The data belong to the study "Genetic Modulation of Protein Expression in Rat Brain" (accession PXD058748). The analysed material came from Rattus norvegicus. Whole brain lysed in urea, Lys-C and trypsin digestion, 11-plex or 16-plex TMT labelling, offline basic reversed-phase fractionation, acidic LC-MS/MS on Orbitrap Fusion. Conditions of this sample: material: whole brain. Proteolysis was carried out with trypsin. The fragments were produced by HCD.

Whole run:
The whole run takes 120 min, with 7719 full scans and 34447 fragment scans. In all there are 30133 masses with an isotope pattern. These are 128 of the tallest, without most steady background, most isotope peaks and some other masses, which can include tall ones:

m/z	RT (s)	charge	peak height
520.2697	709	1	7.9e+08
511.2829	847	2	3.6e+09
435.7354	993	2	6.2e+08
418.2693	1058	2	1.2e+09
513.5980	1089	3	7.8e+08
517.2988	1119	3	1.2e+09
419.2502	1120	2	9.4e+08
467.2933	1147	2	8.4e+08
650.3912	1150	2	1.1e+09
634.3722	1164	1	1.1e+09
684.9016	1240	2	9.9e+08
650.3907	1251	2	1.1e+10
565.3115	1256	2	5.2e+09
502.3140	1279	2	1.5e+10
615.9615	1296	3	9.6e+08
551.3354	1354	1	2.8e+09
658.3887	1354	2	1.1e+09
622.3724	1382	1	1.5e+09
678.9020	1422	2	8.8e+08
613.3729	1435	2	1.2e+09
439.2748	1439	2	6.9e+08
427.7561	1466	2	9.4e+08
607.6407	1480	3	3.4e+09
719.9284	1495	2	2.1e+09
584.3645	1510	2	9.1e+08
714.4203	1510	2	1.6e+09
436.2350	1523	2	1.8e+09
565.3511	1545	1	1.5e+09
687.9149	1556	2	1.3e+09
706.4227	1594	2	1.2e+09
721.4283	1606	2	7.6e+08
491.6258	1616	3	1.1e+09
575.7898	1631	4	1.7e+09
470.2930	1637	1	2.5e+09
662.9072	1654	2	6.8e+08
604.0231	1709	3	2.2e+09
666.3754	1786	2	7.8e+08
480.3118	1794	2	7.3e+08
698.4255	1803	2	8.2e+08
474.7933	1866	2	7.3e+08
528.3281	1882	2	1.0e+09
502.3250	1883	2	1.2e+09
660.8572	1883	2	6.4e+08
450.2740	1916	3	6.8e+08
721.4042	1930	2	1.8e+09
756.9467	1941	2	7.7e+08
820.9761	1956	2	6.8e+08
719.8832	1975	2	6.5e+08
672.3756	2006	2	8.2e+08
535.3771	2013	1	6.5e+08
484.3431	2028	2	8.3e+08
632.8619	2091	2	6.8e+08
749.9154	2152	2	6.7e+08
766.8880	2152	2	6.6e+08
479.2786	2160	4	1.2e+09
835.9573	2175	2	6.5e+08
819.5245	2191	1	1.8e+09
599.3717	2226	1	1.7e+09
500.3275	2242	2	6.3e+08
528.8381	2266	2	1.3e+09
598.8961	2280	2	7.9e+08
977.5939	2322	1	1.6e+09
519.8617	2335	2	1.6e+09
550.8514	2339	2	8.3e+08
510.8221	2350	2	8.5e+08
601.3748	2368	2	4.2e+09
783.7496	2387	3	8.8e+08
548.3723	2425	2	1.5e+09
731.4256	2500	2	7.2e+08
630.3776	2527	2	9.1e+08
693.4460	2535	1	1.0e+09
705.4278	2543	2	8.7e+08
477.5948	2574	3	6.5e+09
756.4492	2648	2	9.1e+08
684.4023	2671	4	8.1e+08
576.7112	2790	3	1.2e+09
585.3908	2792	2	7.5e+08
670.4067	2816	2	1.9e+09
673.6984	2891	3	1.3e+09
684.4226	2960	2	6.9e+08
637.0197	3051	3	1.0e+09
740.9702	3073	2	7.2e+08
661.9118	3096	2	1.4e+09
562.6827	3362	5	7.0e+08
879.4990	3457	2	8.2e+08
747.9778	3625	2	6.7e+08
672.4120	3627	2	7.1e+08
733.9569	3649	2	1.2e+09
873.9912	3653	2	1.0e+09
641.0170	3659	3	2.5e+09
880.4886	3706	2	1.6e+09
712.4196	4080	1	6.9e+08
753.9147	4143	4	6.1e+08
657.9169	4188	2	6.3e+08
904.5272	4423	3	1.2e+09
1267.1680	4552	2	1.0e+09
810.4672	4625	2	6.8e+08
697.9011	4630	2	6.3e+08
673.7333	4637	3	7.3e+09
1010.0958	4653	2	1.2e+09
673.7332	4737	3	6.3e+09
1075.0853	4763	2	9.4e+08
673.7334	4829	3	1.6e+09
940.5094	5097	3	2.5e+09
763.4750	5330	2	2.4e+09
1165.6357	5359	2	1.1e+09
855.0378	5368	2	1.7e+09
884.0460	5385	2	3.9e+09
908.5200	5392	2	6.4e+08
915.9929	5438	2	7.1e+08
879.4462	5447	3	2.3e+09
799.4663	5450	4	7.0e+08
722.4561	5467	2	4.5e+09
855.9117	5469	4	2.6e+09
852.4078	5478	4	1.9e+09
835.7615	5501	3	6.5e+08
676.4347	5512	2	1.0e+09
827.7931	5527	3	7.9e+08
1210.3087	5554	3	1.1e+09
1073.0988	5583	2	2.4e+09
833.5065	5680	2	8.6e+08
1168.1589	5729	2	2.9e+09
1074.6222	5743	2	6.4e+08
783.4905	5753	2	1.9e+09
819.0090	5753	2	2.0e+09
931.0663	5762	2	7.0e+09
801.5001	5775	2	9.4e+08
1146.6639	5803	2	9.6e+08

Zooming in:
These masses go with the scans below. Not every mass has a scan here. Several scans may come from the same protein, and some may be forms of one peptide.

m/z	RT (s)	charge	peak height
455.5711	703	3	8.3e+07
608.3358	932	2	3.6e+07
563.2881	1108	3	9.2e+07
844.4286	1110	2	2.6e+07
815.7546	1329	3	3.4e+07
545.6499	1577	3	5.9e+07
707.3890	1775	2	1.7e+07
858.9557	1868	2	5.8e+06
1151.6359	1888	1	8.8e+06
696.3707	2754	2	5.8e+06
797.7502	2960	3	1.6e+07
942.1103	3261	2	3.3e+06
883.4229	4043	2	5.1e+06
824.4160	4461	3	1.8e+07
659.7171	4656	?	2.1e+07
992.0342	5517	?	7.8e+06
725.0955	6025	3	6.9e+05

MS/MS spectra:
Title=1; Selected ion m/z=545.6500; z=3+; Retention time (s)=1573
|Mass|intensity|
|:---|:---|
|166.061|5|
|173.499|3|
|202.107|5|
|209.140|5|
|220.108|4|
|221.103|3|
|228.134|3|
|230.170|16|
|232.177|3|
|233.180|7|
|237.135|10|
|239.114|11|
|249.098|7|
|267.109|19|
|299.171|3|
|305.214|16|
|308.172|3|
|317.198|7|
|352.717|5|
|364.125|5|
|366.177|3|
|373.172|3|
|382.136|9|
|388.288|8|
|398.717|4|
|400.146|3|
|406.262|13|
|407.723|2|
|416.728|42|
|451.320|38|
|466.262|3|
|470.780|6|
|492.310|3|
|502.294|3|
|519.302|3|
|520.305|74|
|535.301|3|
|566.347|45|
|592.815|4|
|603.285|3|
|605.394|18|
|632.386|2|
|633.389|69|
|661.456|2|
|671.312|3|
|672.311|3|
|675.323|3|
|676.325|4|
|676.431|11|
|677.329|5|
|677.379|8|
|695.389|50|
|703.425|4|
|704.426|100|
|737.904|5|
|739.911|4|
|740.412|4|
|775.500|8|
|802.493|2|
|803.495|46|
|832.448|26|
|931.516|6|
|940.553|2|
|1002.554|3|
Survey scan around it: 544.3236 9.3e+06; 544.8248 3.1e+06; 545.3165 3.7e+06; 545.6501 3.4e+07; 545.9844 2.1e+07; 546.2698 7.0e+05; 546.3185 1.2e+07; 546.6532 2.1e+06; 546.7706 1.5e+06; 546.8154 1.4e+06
Ranked matches:
1. [TMTpro]-TNLAVHEDK[TMTpro] | very strong
Protein: Kinesin heavy chain isoform 5C (Kif5c, P56536)
Labelled peaks: b4+ 704.426 | b2+ 520.305 | b3+ 633.389 | y3+ 695.389 | b5+ 803.495 | y2+ 566.347 | y4++ 416.728 | y1+ 451.320 | y4+ 832.448 | internal HE 267.109 | a3+ 605.394 | intact tag 305.214 | b1+ 406.262 | a4+ 676.431 | internal HE-CO 239.114 | internal VH 237.135 | internal HED 382.136 | a5+ 775.500 | y3-H2O+ 677.379 | internal HE-H2O 249.098 | b6++ 470.780 | y5+ 931.516 | internal HED-H2O 364.125 | internal VH-CO 209.140 | b8++ 592.815 | a2+ 492.310 | b7++ 535.301 | internal VHE 366.177 | internal NLA 299.171 | b2-H2O+ 502.294 | y6+ 1002.554 | internal NL 228.134 | y5++ 466.262 | internal AVH 308.172 | y4-H2O++ 407.723 | b6+ 940.553

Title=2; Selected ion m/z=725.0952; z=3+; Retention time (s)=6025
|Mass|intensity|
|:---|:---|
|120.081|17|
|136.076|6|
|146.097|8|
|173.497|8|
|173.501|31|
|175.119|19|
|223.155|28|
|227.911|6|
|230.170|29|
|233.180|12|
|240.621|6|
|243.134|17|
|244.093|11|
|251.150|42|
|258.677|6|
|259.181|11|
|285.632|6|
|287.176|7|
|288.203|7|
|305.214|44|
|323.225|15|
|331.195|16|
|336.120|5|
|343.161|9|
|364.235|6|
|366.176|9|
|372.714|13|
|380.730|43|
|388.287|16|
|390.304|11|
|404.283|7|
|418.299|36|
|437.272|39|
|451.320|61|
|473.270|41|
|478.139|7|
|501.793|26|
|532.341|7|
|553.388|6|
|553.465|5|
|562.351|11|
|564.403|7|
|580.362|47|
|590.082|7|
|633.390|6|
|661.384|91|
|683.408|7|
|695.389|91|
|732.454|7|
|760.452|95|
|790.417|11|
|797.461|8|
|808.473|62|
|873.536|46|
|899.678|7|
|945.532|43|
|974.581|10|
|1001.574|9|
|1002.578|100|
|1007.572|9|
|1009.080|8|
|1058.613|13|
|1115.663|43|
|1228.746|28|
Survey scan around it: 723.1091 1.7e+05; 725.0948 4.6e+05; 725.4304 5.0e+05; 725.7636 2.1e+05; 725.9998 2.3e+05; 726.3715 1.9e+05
Ranked matches:
1. [TMTpro]-INEVLELLHLDEK[TMTpro] | very strong
Protein: ATP-binding cassette, subfamily G (WHITE), member 3-like 4 (Abcg3l4, Q498U1)
Labelled peaks: b6+ 1002.578 | b4+ 760.452 | y3+ 695.389 | b3+ 661.384 | y4+ 808.473 | y1+ 451.320 | y2+ 580.362 | b5+ 873.536 | intact tag 305.214 | y5+ 945.532 | b7+ 1115.663 | internal LH 251.150 | y5++ 473.270 | b1+ 418.299 | b8+ 1228.746 | internal LH-CO 223.155 | internal LE 243.134 | y6+ 1058.613 | a1+ 390.304 | y2-H2O+ 562.351 | internal NE 244.093 | a6+ 974.581 | internal NEV 343.161 | internal HLD 366.176 | b11++ 797.461 | a4+ 732.454 | b9++ 683.408 | b2+ 532.341 | internal LLH 364.235 | a3+ 633.390

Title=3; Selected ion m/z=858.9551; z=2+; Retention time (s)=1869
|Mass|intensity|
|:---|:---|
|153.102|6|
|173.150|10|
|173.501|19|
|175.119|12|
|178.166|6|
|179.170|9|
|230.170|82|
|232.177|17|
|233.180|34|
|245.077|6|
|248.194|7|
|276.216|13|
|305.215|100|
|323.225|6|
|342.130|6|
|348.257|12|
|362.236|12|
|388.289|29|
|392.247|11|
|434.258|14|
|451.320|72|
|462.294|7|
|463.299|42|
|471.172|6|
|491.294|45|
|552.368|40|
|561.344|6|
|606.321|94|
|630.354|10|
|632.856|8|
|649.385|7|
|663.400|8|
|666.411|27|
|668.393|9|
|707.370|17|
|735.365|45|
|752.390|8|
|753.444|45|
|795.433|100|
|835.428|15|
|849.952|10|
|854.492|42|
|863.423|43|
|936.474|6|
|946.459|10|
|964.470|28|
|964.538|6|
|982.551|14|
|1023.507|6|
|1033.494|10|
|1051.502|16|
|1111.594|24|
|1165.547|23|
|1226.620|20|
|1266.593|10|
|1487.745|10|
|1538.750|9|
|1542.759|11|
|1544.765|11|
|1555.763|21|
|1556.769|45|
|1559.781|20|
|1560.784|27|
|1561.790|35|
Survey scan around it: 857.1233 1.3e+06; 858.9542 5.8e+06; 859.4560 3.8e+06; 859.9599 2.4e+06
Ranked matches:
1. [TMTpro]-WDEQTSNTK[TMTpro] | very strong
Protein: U4/U6 small nuclear ribonucleoprotein Prp3 (Prpf3, A0A8I6GK69)
Labelled peaks: intact tag 305.215 | b2+ 606.321 | y1+ 451.320 | b1+ 491.294 | b3+ 735.365 | y4+ 753.444 | b4+ 863.423 | a1+ 463.299 | y5+ 854.492 | y2+ 552.368 | b5+ 964.470 | y3+ 666.411 | y7+ 1111.594 | b7+ 1165.547 | y8+ 1226.620 | a3+ 707.370 | b6+ 1051.502 | a4+ 835.428 | y6+ 982.551 | b5-H2O+ 946.459 | parent-H2O++ 849.952 | b6-H2O+ 1033.494 | b8+ 1266.593 | y3-NH3+ 649.385 | a6+ 1023.507 | internal DE 245.077 | y6-H2O+ 964.538 | a5+ 936.474

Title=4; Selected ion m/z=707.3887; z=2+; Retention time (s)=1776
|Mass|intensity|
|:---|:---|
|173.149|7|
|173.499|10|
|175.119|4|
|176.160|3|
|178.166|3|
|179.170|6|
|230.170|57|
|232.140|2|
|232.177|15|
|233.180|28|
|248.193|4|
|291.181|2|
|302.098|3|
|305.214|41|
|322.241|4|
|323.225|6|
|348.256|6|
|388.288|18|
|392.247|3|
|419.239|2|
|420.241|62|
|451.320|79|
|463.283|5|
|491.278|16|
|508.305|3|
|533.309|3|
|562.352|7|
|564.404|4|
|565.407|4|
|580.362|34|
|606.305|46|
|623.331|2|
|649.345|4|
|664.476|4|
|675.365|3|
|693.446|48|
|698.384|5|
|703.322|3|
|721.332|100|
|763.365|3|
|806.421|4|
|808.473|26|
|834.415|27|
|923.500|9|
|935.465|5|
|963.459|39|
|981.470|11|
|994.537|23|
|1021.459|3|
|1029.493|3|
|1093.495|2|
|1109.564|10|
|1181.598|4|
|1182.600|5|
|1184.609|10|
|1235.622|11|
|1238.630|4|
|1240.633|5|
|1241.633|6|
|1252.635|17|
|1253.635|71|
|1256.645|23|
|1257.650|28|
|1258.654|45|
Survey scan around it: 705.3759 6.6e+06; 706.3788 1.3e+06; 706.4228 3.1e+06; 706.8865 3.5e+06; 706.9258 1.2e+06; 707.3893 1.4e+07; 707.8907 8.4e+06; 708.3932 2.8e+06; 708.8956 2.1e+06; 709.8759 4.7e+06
Ranked matches:
1. [TMTpro]-DADDLEK[TMTpro] | very strong
Protein: Spectrin alpha chain, erythrocytic 1 (Spta1, D4A678)
Labelled peaks: b4+ 721.332 | y1+ 451.320 | b1+ 420.241 | y3+ 693.446 | b3+ 606.305 | intact tag 305.214 | b6+ 963.459 | y2+ 580.362 | b5+ 834.415 | y4+ 808.473 | y6+ 994.537 | b2+ 491.278 | y5+ 923.500 | y2-H2O+ 562.352 | a6+ 935.465 | a2+ 463.283 | parent-H2O++ 698.384 | a5+ 806.421 | internal ADD 302.098 | a1+ 392.247 | b4-H2O+ 703.322

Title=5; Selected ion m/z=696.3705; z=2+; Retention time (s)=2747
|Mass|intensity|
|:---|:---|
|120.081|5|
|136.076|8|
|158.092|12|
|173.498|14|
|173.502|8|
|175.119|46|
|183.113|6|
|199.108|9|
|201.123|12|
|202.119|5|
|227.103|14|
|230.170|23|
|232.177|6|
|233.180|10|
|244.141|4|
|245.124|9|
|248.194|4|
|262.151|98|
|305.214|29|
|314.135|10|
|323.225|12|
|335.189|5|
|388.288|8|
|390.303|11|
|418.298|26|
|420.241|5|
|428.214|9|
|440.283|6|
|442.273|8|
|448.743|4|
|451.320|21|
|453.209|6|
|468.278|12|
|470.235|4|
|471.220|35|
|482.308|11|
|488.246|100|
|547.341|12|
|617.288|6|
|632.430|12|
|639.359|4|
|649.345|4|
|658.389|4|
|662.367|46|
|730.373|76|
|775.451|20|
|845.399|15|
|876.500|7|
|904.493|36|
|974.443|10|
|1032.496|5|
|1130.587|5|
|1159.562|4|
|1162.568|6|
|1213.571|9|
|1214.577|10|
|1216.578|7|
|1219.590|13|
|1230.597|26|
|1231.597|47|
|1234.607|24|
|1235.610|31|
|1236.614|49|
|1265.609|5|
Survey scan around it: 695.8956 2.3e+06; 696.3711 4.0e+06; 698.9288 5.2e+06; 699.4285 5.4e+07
Ranked matches:
1. [TMTpro]-LEDLEPESR | very strong
Protein: Large ribosomal subunit protein mL54 (Mrpl54, A6K8A2)
Labelled peaks: y4+ 488.246 | y2+ 262.151 | y6+ 730.373 | b3+ 662.367 | y1+ 175.119 | b5+ 904.493 | y4-NH3+ 471.220 | intact tag 305.214 | b1+ 418.298 | b4+ 775.451 | y7+ 845.399 | internal EP 227.103 | b2+ 547.341 | y1-NH3+ 158.092 | a1+ 390.303 | y8+ 974.443 | internal PES 314.135 | internal EP-CO 199.108 | y2-NH3+ 245.124 | a5+ 876.500 | y5+ 617.288 | b7+ 1130.587 | y4-H2O+ 470.235 | y2-H2O+ 244.141

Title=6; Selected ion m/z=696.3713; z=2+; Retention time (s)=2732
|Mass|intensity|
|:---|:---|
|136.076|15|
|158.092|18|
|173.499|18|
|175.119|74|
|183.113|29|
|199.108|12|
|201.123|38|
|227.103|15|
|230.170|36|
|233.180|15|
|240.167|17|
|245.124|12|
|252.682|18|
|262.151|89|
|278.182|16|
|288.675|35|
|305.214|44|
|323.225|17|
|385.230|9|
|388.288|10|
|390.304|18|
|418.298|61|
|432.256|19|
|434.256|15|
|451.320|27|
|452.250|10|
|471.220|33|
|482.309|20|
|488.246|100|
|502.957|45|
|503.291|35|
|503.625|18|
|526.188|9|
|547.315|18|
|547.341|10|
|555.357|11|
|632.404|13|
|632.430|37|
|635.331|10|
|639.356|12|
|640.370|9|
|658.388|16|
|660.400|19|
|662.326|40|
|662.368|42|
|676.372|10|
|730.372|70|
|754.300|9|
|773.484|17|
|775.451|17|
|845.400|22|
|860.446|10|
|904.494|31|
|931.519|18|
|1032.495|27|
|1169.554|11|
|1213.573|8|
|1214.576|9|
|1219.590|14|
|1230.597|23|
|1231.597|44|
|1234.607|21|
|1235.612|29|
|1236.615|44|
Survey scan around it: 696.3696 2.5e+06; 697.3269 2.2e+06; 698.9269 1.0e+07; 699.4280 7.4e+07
The same precursor as scan 5 and at about the same time. The peaks in common include scan 5's b3+, b4+, b5+, y1+, y2+, y4+, y6+ and y7+.
Ranked matches:
1. [TMTpro]-LEDLEPESR | very strong
Protein: Large ribosomal subunit protein mL54 (Mrpl54, A6K8A2)
Labelled peaks: y4+ 488.246 | y2+ 262.151 | y1+ 175.119 | y6+ 730.372 | b1+ 418.298 | intact tag 305.214 | b3+ 662.368 | y4-NH3+ 471.220 | b5+ 904.494 | y7+ 845.400 | y1-NH3+ 158.092 | a1+ 390.304 | b4+ 775.451 | y2-NH3+ 245.124 | b2+ 547.341

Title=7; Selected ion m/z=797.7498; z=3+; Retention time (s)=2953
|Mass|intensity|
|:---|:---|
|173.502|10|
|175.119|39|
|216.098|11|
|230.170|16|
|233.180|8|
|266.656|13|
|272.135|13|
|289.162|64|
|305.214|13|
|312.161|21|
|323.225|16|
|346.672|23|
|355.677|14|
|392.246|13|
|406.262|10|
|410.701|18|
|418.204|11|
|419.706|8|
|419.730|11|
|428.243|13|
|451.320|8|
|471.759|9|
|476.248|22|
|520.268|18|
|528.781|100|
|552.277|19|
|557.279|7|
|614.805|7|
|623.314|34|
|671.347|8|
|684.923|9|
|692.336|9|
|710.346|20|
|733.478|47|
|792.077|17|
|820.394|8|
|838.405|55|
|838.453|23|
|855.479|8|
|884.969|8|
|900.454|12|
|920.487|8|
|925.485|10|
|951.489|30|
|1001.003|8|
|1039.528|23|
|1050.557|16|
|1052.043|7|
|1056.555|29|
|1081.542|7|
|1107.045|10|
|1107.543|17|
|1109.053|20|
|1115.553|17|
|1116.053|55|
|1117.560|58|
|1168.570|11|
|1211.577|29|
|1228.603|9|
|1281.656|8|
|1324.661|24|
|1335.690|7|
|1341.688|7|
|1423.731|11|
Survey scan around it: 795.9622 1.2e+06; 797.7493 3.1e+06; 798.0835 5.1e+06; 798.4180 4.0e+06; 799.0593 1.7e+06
Ranked matches:
1. [TMTpro]-SC[Carbamidomethyl]ASQLVLGDNSPALRENR | very strong
Protein: Aspartate aminotransferase, cytoplasmic (Got1, P13221)
Labelled peaks: y9++ 528.781 | y2+ 289.162 | b5+ 838.405 | y1+ 175.119 | b3+ 623.314 | b6+ 951.489 | y9+ 1056.555 | y11-NH3+ 1211.577 | y12-NH3+ 1324.661 | y7-NH3+ 838.453 | y9-NH3+ 1039.528 | b4+ 710.346 | b2+ 552.277 | y9-NH3++ 520.268 | parent-NH3+++ 792.077 | b7+ 1050.557 | intact tag 305.214 | y7++ 428.243 | b1+ 392.246 | y2-NH3+ 272.135 | y3+ 418.204 | y13-NH3+ 1423.731 | y7-NH3++ 419.730 | internal SQ 216.098 | y8-NH3+ 925.485 | y8++ 471.759 | y11+ 1228.603 | b4-H2O+ 692.336 | b5-H2O+ 820.394 | y7+ 855.479 | y16++ 884.969 | y12++ 671.347 | y17++ 920.487 | y4-NH3+ 557.279 | b10+ 1335.690 | y12+ 1341.688 | b17++ 1052.043 | y11++ 614.805

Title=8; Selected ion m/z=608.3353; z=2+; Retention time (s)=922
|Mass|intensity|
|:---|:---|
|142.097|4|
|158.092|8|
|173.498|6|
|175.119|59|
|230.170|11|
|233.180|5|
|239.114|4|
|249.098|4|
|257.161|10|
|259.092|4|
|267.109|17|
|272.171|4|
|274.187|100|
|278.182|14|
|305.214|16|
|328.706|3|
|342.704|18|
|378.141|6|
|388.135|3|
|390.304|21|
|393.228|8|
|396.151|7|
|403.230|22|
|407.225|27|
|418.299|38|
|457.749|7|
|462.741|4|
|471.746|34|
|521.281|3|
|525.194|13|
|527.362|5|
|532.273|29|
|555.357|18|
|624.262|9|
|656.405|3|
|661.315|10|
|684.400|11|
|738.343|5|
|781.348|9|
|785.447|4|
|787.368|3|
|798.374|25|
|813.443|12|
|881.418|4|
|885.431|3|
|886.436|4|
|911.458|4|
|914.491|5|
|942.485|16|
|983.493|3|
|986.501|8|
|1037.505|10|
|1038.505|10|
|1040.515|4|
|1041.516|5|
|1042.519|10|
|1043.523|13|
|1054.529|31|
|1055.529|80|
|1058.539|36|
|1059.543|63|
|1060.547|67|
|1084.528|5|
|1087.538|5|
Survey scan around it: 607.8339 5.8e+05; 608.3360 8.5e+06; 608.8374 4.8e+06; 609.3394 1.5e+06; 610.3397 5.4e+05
Ranked matches:
1. [TMTpro]-IHEEEVR | very strong
Protein: Glial fibrillary acidic protein (Gfap, P47819)
Labelled peaks: y2+ 274.187 | y1+ 175.119 | b1+ 418.299 | b5++ 471.746 | y4+ 532.273 | b4++ 407.225 | y6+ 798.374 | y3+ 403.230 | a1+ 390.304 | b2+ 555.357 | internal HE 267.109 | intact tag 305.214 | b5+ 942.485 | internal HEEE 525.194 | b4+ 813.443 | b3+ 684.400 | y5+ 661.315 | y2-NH3+ 257.161 | y6-NH3+ 781.348 | y1-NH3+ 158.092 | internal HEE 396.151 | internal HEE-H2O 378.141 | a2+ 527.362 | a5+ 914.491 | internal EE 259.092 | a4+ 785.447 | internal HE-CO 239.114 | b5-H2O++ 462.741 | internal HE-H2O 249.098 | b6++ 521.281 | a3+ 656.405 | internal EEE 388.135

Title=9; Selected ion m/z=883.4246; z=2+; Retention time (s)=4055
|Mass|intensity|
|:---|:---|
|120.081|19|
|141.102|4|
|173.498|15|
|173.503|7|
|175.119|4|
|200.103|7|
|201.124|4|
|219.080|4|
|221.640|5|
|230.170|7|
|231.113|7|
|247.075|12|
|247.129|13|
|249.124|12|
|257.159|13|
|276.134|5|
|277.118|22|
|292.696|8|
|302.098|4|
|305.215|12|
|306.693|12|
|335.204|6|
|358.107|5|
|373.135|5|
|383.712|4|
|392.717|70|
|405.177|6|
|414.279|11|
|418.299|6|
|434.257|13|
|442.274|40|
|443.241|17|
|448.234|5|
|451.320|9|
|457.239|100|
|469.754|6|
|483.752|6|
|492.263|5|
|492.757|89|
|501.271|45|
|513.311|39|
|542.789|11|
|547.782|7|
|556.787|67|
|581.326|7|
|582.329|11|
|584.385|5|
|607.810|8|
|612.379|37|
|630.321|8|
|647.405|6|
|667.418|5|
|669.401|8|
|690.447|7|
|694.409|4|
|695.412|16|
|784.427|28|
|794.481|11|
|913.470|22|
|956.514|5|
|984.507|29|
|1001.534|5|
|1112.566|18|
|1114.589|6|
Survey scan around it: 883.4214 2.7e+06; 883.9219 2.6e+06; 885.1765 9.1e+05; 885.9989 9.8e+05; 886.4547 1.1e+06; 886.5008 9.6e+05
Ranked matches:
1. [TMTpro]-HAVGDEAQFEMDI | very strong
Protein: Eukaryotic translation initiation factor 4E binding protein 2 (Eif4ebp2, A0A0G2K113)
Labelled peaks: b6++ 457.239 | b7++ 492.757 | b8++ 556.787 | b1+ 442.274 | b2+ 513.311 | b3+ 612.379 | b7+ 984.507 | b5+ 784.427 | b6+ 913.470 | internal FE 277.118 | F immonium 120.081 | b8+ 1112.566 | y2+ 247.129 | internal FE-CO 249.124 | intact tag 305.215 | internal MD 247.075 | a1+ 414.279 | b4+ 669.401 | b9++ 630.321 | b8-H2O++ 547.782 | internal AQ 200.103 | b7-H2O++ 483.752 | internal QFE 405.177 | a3+ 584.385 | internal GDEA 373.135 | a7+ 956.514 | internal QF 276.134 | b6-H2O++ 448.234 | internal MD-CO 219.080 | internal GDE 302.098

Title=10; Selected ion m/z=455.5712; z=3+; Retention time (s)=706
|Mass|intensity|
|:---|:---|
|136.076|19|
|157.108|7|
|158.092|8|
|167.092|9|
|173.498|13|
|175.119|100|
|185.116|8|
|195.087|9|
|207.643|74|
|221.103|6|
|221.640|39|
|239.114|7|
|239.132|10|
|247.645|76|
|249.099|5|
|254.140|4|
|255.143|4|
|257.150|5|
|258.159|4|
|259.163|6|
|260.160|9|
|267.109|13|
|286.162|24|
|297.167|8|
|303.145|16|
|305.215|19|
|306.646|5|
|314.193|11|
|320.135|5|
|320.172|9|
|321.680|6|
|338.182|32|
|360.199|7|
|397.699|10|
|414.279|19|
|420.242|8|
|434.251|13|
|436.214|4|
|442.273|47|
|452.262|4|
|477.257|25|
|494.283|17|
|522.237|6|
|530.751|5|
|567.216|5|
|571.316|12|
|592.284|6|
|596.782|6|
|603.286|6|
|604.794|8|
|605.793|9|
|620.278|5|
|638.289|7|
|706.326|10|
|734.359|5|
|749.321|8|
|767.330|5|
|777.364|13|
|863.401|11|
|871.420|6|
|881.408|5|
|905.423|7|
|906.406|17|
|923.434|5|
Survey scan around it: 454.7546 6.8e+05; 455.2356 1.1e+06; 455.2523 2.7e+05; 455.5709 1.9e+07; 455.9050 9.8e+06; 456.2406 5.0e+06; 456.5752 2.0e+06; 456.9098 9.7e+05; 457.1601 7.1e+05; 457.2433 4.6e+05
Ranked matches:
1. [TMTpro]-HEANDYRR | very strong
Protein: Glial fibrillary acidic protein (Gfap, P47819)
Labelled peaks: y1+ 175.119 | y3++ 247.645 | b1+ 442.273 | b1++ 221.640 | y3-NH3+ 477.257 | b2++ 286.162 | a1+ 414.279 | intact tag 305.215 | Y immonium 136.076 | y3+ 494.283 | y7-NH3+ 906.406 | y6-NH3+ 777.364 | b2+ 571.316 | y2-NH3+ 314.193 | y6++ 397.699 | y3-NH3++ 239.132 | y5-NH3+ 706.326 | internal YR 320.172 | y1-NH3+ 158.092 | y1-H2O+ 157.108 | y7-H2O+ 905.423 | b3++ 321.680 | y4-NH3+ 592.284 | b5+ 871.420 | y7+ 923.434 | b5++ 436.214

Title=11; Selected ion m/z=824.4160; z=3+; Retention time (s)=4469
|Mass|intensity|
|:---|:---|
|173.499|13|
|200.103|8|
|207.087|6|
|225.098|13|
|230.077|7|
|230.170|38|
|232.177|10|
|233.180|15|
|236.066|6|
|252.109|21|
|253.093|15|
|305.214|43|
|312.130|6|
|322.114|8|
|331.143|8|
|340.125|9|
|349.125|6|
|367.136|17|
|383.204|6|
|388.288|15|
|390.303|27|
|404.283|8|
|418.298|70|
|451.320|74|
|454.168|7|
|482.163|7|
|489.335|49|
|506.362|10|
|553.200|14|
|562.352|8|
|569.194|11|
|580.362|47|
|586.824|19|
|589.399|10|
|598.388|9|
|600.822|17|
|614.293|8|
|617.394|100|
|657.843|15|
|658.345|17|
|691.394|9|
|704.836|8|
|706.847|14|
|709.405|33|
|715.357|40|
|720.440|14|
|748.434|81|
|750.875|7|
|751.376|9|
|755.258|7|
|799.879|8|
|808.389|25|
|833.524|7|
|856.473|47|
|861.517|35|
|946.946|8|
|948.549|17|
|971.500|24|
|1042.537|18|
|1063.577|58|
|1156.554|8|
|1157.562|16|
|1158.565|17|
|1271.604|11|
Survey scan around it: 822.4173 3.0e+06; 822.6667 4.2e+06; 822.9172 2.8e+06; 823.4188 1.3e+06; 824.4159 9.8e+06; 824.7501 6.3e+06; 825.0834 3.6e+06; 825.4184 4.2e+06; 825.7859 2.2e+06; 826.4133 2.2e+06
Ranked matches:
1. [TMTpro]-LAQMISDHNDADFEEK[TMTpro] | very strong
Protein: Ubiquitin associated protein 2-like (Ubap2l, A0A8I5ZUK2)
Labelled peaks: b3+ 617.394 | b4+ 748.434 | y1+ 451.320 | b1+ 418.298 | b7+ 1063.577 | b2+ 489.335 | y2+ 580.362 | y4+ 856.473 | intact tag 305.214 | b10++ 715.357 | b5+ 861.517 | y3+ 709.405 | a1+ 390.303 | b12++ 808.389 | y5+ 971.500 | internal HN 252.109 | y6+ 1042.537 | internal DHN 367.136 | y7+ isotope 1158.565 | b6+ 948.549 | b8++ 600.822 | b9++ isotope 658.345 | y7+ 1157.562 | internal DH 253.093 | b9++ 657.843 | b10-NH3++ 706.847 | a4+ 720.440 | internal DH-CO 225.098 | y8+ 1271.604 | a3+ 589.399 | y3-H2O+ 691.394 | b11++ isotope 751.376 | internal SDH 340.125 | y2-H2O+ 562.352 | b12-NH3++ 799.879 | y9++ 704.836 | internal AQM 331.143 | internal SDH-H2O 322.114 | internal AQ 200.103 | internal ND 230.077 | a5+ 833.524 | internal DHND 482.163 | b11++ 750.875 | internal SDHN 454.168

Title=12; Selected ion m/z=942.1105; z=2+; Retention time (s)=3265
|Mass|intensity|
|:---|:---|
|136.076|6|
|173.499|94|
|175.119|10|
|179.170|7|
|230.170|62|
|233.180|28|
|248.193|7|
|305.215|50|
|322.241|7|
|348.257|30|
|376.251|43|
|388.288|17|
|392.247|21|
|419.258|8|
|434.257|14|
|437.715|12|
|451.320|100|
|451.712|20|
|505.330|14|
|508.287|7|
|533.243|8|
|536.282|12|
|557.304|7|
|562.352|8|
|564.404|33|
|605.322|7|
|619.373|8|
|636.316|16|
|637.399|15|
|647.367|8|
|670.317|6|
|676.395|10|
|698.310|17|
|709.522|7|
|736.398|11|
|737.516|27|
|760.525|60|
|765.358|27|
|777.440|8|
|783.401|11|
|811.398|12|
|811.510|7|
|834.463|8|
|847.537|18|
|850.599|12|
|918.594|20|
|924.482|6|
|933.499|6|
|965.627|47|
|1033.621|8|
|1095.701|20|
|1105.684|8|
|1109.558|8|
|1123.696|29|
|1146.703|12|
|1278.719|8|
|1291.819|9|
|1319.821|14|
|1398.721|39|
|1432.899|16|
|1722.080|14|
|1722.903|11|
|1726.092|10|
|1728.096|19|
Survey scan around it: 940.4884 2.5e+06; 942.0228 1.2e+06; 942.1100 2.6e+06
Ranked matches:
1. [TMTpro]-K[TMTpro]LDGTPVIK[TMTpro] | very strong
Protein: Dynein axonemal light chain 1 (Dnal1, A0A096MJZ0)
Labelled peaks: y1+ 451.320 | y4+ 760.525 | intact tag 305.215 | b3+ 965.627 | y2+ 564.404 | b5+ 1123.696 | b1+ 737.516 | y6+ 918.594 | a5+ 1095.701 | b8+ 1432.899 | b7+ 1319.821 | y8+ 1146.703 | b2+ 850.599 | a7+ 1291.819 | b5-H2O+ 1105.684 | b5++ 562.352 | y7+ 1033.621 | a1+ 709.522

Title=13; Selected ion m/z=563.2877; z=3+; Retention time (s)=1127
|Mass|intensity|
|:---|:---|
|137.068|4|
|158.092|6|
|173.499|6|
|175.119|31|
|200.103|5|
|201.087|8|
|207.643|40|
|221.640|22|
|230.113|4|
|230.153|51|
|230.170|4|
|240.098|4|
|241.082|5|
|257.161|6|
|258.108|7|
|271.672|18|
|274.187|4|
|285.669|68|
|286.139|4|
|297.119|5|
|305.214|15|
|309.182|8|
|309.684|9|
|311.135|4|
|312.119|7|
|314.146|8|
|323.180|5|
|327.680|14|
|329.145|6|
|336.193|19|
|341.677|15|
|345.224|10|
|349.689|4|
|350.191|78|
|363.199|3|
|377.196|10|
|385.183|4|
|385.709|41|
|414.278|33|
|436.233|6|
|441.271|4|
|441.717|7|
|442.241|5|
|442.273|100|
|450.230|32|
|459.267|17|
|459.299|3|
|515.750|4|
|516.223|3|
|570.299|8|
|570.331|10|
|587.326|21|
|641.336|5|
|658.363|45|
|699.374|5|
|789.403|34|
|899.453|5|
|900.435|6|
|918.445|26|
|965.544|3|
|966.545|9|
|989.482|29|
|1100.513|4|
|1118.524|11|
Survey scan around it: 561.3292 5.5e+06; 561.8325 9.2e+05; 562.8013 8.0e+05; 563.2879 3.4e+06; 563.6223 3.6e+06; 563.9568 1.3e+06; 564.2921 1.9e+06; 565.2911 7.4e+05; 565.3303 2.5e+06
Ranked matches:
1. [TMTpro]-HQEAEMAQNAVR | very strong
Protein: Catenin beta-1 (Ctnnb1, Q9WU82)
Labelled peaks: b1+ 442.273 | b3++ 350.191 | b2++ 285.669 | y6+ 658.363 | b4++ 385.709 | y7+ 789.403 | a1+ 414.278 | b5++ 450.230 | y1+ 175.119 | y9+ 989.482 | y8+ 918.445 | b1++ 221.640 | y5+ 587.326 | y4+ 459.267 | b3-NH3++ 341.677 | intact tag 305.214 | y10+ 1118.524 | b4-NH3++ 377.196 | b2+ 570.331 | y3+ 345.224 | internal EA 201.087 | y5-NH3+ 570.299 | internal AQN 314.146 | internal QE 258.108 | b5-NH3++ 441.717 | internal QEA 329.145 | y2-NH3+ 257.161 | y8-H2O+ 900.435 | y1-NH3+ 158.092 | b5+ 899.453 | b3+ 699.374 | internal AQ 200.103 | y6-NH3+ 641.336 | y4-NH3+ 442.241 | internal QE-CO 230.113 | b6++ 515.750 | internal AQNA 385.183 | internal QEA-H2O 311.135 | internal QE-H2O 240.098 | y2+ 274.187 | y10-H2O+ 1100.513

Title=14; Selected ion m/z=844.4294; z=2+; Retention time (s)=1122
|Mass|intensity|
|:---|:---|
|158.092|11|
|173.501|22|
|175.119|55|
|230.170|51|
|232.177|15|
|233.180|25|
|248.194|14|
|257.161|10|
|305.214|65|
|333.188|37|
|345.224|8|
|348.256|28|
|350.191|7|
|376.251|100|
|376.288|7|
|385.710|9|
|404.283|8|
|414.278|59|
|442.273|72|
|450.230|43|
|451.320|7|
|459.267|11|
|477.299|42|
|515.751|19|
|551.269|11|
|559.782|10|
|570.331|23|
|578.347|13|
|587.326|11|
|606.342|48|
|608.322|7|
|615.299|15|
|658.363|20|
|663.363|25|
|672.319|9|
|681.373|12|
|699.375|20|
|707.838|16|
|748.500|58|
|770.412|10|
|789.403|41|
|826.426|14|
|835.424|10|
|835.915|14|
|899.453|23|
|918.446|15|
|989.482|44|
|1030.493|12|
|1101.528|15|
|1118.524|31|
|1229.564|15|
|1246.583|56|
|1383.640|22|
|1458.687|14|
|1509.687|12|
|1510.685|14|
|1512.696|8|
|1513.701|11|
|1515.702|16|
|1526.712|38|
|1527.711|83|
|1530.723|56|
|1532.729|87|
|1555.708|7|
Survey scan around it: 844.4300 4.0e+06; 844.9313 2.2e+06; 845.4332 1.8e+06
The same neutral mass as scan 13, in a different charge state and at about the same time. Shared peaks include that scan's y3+, y4+, y5+, y6+, y7+, y8+, y9+ and y10+.
Ranked matches:
1. [TMTpro]-HQEAEMAQNAVR | very strong
Protein: Catenin beta-1 (Ctnnb1, Q9WU82)
Labelled peaks: b1+ 442.273 | intact tag 305.214 | a1+ 414.278 | y11+ 1246.583 | y1+ 175.119 | y9+ 989.482 | y7+ 789.403 | y10+ 1118.524 | b5+ 899.453 | b2+ 570.331 | b3+ 699.375 | y6+ 658.363 | b6++ 515.751 | b10++ 707.838 | b8++ 615.299 | y8+ 918.446 | y11-NH3+ 1229.564 | b7+ 1101.528 | parent-NH3++ 835.915 | b6+ 1030.493 | y1-NH3+ 158.092 | y4+ 459.267 | y5+ 587.326 | b7++ 551.269 | parent-H2O++ 835.424 | b4+ 770.412 | y2-NH3+ 257.161 | b9++ 672.319 | y3+ 345.224

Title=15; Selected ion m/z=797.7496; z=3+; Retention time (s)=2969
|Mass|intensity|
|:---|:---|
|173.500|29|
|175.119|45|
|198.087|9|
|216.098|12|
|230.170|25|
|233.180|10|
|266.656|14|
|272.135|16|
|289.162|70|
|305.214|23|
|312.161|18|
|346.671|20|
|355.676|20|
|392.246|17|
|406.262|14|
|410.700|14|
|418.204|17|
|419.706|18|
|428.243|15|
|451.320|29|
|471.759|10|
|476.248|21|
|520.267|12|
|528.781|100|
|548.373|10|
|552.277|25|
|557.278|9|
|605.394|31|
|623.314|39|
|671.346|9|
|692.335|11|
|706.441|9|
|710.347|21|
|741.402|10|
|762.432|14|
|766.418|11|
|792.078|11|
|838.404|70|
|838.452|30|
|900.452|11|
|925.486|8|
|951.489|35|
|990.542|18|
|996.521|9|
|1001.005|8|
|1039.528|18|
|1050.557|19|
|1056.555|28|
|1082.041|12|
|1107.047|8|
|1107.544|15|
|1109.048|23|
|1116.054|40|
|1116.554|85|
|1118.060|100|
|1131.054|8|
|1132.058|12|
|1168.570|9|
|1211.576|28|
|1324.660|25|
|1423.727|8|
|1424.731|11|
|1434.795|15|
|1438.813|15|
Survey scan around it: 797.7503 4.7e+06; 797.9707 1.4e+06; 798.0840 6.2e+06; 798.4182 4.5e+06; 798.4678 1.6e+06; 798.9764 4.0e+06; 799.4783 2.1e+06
The same precursor as scan 7 and at about the same time. Recurring here: that scan's y1+, y2+, y3+, y7++, y8++, y9+, y9++ and y12++.
Ranked matches:
1. [TMTpro]-SC[Carbamidomethyl]ASQLVLGDNSPALRENR | very strong
Protein: Aspartate aminotransferase, cytoplasmic (Got1, P13221)
Labelled peaks: y9++ 528.781 | b5+ 838.404 | y2+ 289.162 | y1+ 175.119 | b3+ 623.314 | b6+ 951.489 | y7-NH3+ 838.452 | y9+ 1056.555 | y11-NH3+ 1211.576 | b2+ 552.277 | y12-NH3+ 1324.660 | intact tag 305.214 | b4+ 710.347 | b7+ 1050.557 | y9-NH3+ 1039.528 | y3+ 418.204 | b1+ 392.246 | y2-NH3+ 272.135 | y7++ 428.243 | y9-NH3++ 520.267 | internal SQ 216.098 | b4-H2O+ 692.335 | y13-NH3+ isotope 1424.731 | parent-NH3+++ 792.078 | y8++ 471.759 | y6-NH3+ 741.402 | internal SQ-H2O 198.087 | y12++ 671.346 | y4-NH3+ 557.278 | y8-NH3+ 925.486 | y13-NH3+ 1423.727

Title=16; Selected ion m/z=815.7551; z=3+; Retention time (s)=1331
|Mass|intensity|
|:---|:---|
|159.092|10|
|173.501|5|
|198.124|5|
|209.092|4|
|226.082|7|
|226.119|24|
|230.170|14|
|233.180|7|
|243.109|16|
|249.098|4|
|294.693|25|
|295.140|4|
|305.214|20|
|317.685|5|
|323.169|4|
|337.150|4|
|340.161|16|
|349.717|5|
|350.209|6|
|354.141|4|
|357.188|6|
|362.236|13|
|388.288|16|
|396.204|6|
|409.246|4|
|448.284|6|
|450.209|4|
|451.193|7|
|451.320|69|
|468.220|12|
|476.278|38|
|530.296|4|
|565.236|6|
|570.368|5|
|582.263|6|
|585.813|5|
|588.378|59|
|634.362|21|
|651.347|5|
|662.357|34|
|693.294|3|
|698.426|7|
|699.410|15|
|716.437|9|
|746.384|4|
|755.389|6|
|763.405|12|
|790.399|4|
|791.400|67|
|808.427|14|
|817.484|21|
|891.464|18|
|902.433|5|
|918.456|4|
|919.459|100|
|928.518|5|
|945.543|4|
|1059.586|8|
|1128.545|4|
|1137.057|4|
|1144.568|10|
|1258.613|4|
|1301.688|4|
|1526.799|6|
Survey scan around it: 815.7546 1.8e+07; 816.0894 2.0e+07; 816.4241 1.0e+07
Ranked matches:
1. [TMTpro]-GNWEQPQNQNQTQHK[TMTpro] | very strong
Protein: Ubiquitin associated protein 2-like (Ubap2l, A0A8I5ZUK2)
Labelled peaks: b5+ 919.459 | y1+ 451.320 | b4+ 791.400 | y2+ 588.378 | b2+ 476.278 | b3+ 662.357 | y2++ 294.693 | internal QP 226.119 | a3+ 634.362 | y4+ 817.484 | intact tag 305.214 | a5+ 891.464 | internal PQN 340.161 | internal QN 243.109 | y3-NH3+ 699.410 | b1+ 362.236 | internal QPQN 468.220 | a4+ 763.405 | b7+ 1144.568 | W immonium 159.092 | y3+ 716.437 | y6+ 1059.586 | y3-H2O+ 698.426 | y10+ 1526.799 | y3-NH3++ 350.209 | internal PQNQN 582.263 | y10-NH3++ 755.389 | a2+ 448.284 | y8++ 651.347 | y5-NH3+ 928.518 | internal QP-CO 198.124 | y7-NH3++ 585.813 | b5-NH3+ 902.433 | y2-H2O+ 570.368 | y8+ 1301.688 | b8+ 1258.613 | y6++ 530.296 | y4++ 409.246 | y5+ 945.543

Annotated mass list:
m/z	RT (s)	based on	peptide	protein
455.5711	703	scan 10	[TMTpro]-HEANDYRR	Gfap
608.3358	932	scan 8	[TMTpro]-IHEEEVR	Gfap
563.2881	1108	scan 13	[TMTpro]-HQEAEMAQNAVR	Ctnnb1
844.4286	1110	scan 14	[TMTpro]-HQEAEMAQNAVR	Ctnnb1
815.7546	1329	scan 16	[TMTpro]-GNWEQPQNQNQTQHK[TMTpro]	Ubap2l
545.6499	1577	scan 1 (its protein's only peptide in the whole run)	[TMTpro]-TNLAVHEDK[TMTpro]	Kif5c (rests on one peptide)
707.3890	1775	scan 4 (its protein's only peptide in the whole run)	[TMTpro]-DADDLEK[TMTpro]	Spta1 (rests on one peptide)
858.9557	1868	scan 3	[TMTpro]-WDEQTSNTK[TMTpro]	Prpf3
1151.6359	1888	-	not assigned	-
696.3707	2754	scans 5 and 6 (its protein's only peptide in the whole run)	[TMTpro]-LEDLEPESR	Mrpl54 (rests on one peptide)
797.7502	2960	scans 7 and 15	[TMTpro]-SC[Carbamidomethyl]ASQLVLGDNSPALRENR	Got1
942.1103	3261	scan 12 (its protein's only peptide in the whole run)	[TMTpro]-K[TMTpro]LDGTPVIK[TMTpro]	Dnal1 (rests on one peptide)
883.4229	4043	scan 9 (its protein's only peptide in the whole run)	[TMTpro]-HAVGDEAQFEMDI	Eif4ebp2 (rests on one peptide)
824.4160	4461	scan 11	[TMTpro]-LAQMISDHNDADFEEK[TMTpro]	Ubap2l
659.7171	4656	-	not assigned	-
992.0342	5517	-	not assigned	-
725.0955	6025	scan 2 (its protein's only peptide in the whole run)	[TMTpro]-INEVLELLHLDEK[TMTpro]	Abcg3l4 (rests on one peptide)

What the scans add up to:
- Scans 8 and 10: 2 peptides of Glial fibrillary acidic protein (Gfap, P47819). These scans cover residues 201-207 and 278-285 of its 430 residues.
- Scans 11 and 16: 2 peptides of Ubiquitin associated protein 2-like (Ubap2l, A0A8I5ZUK2). These scans cover residues 12-26 and 38-53 of its 1123 residues.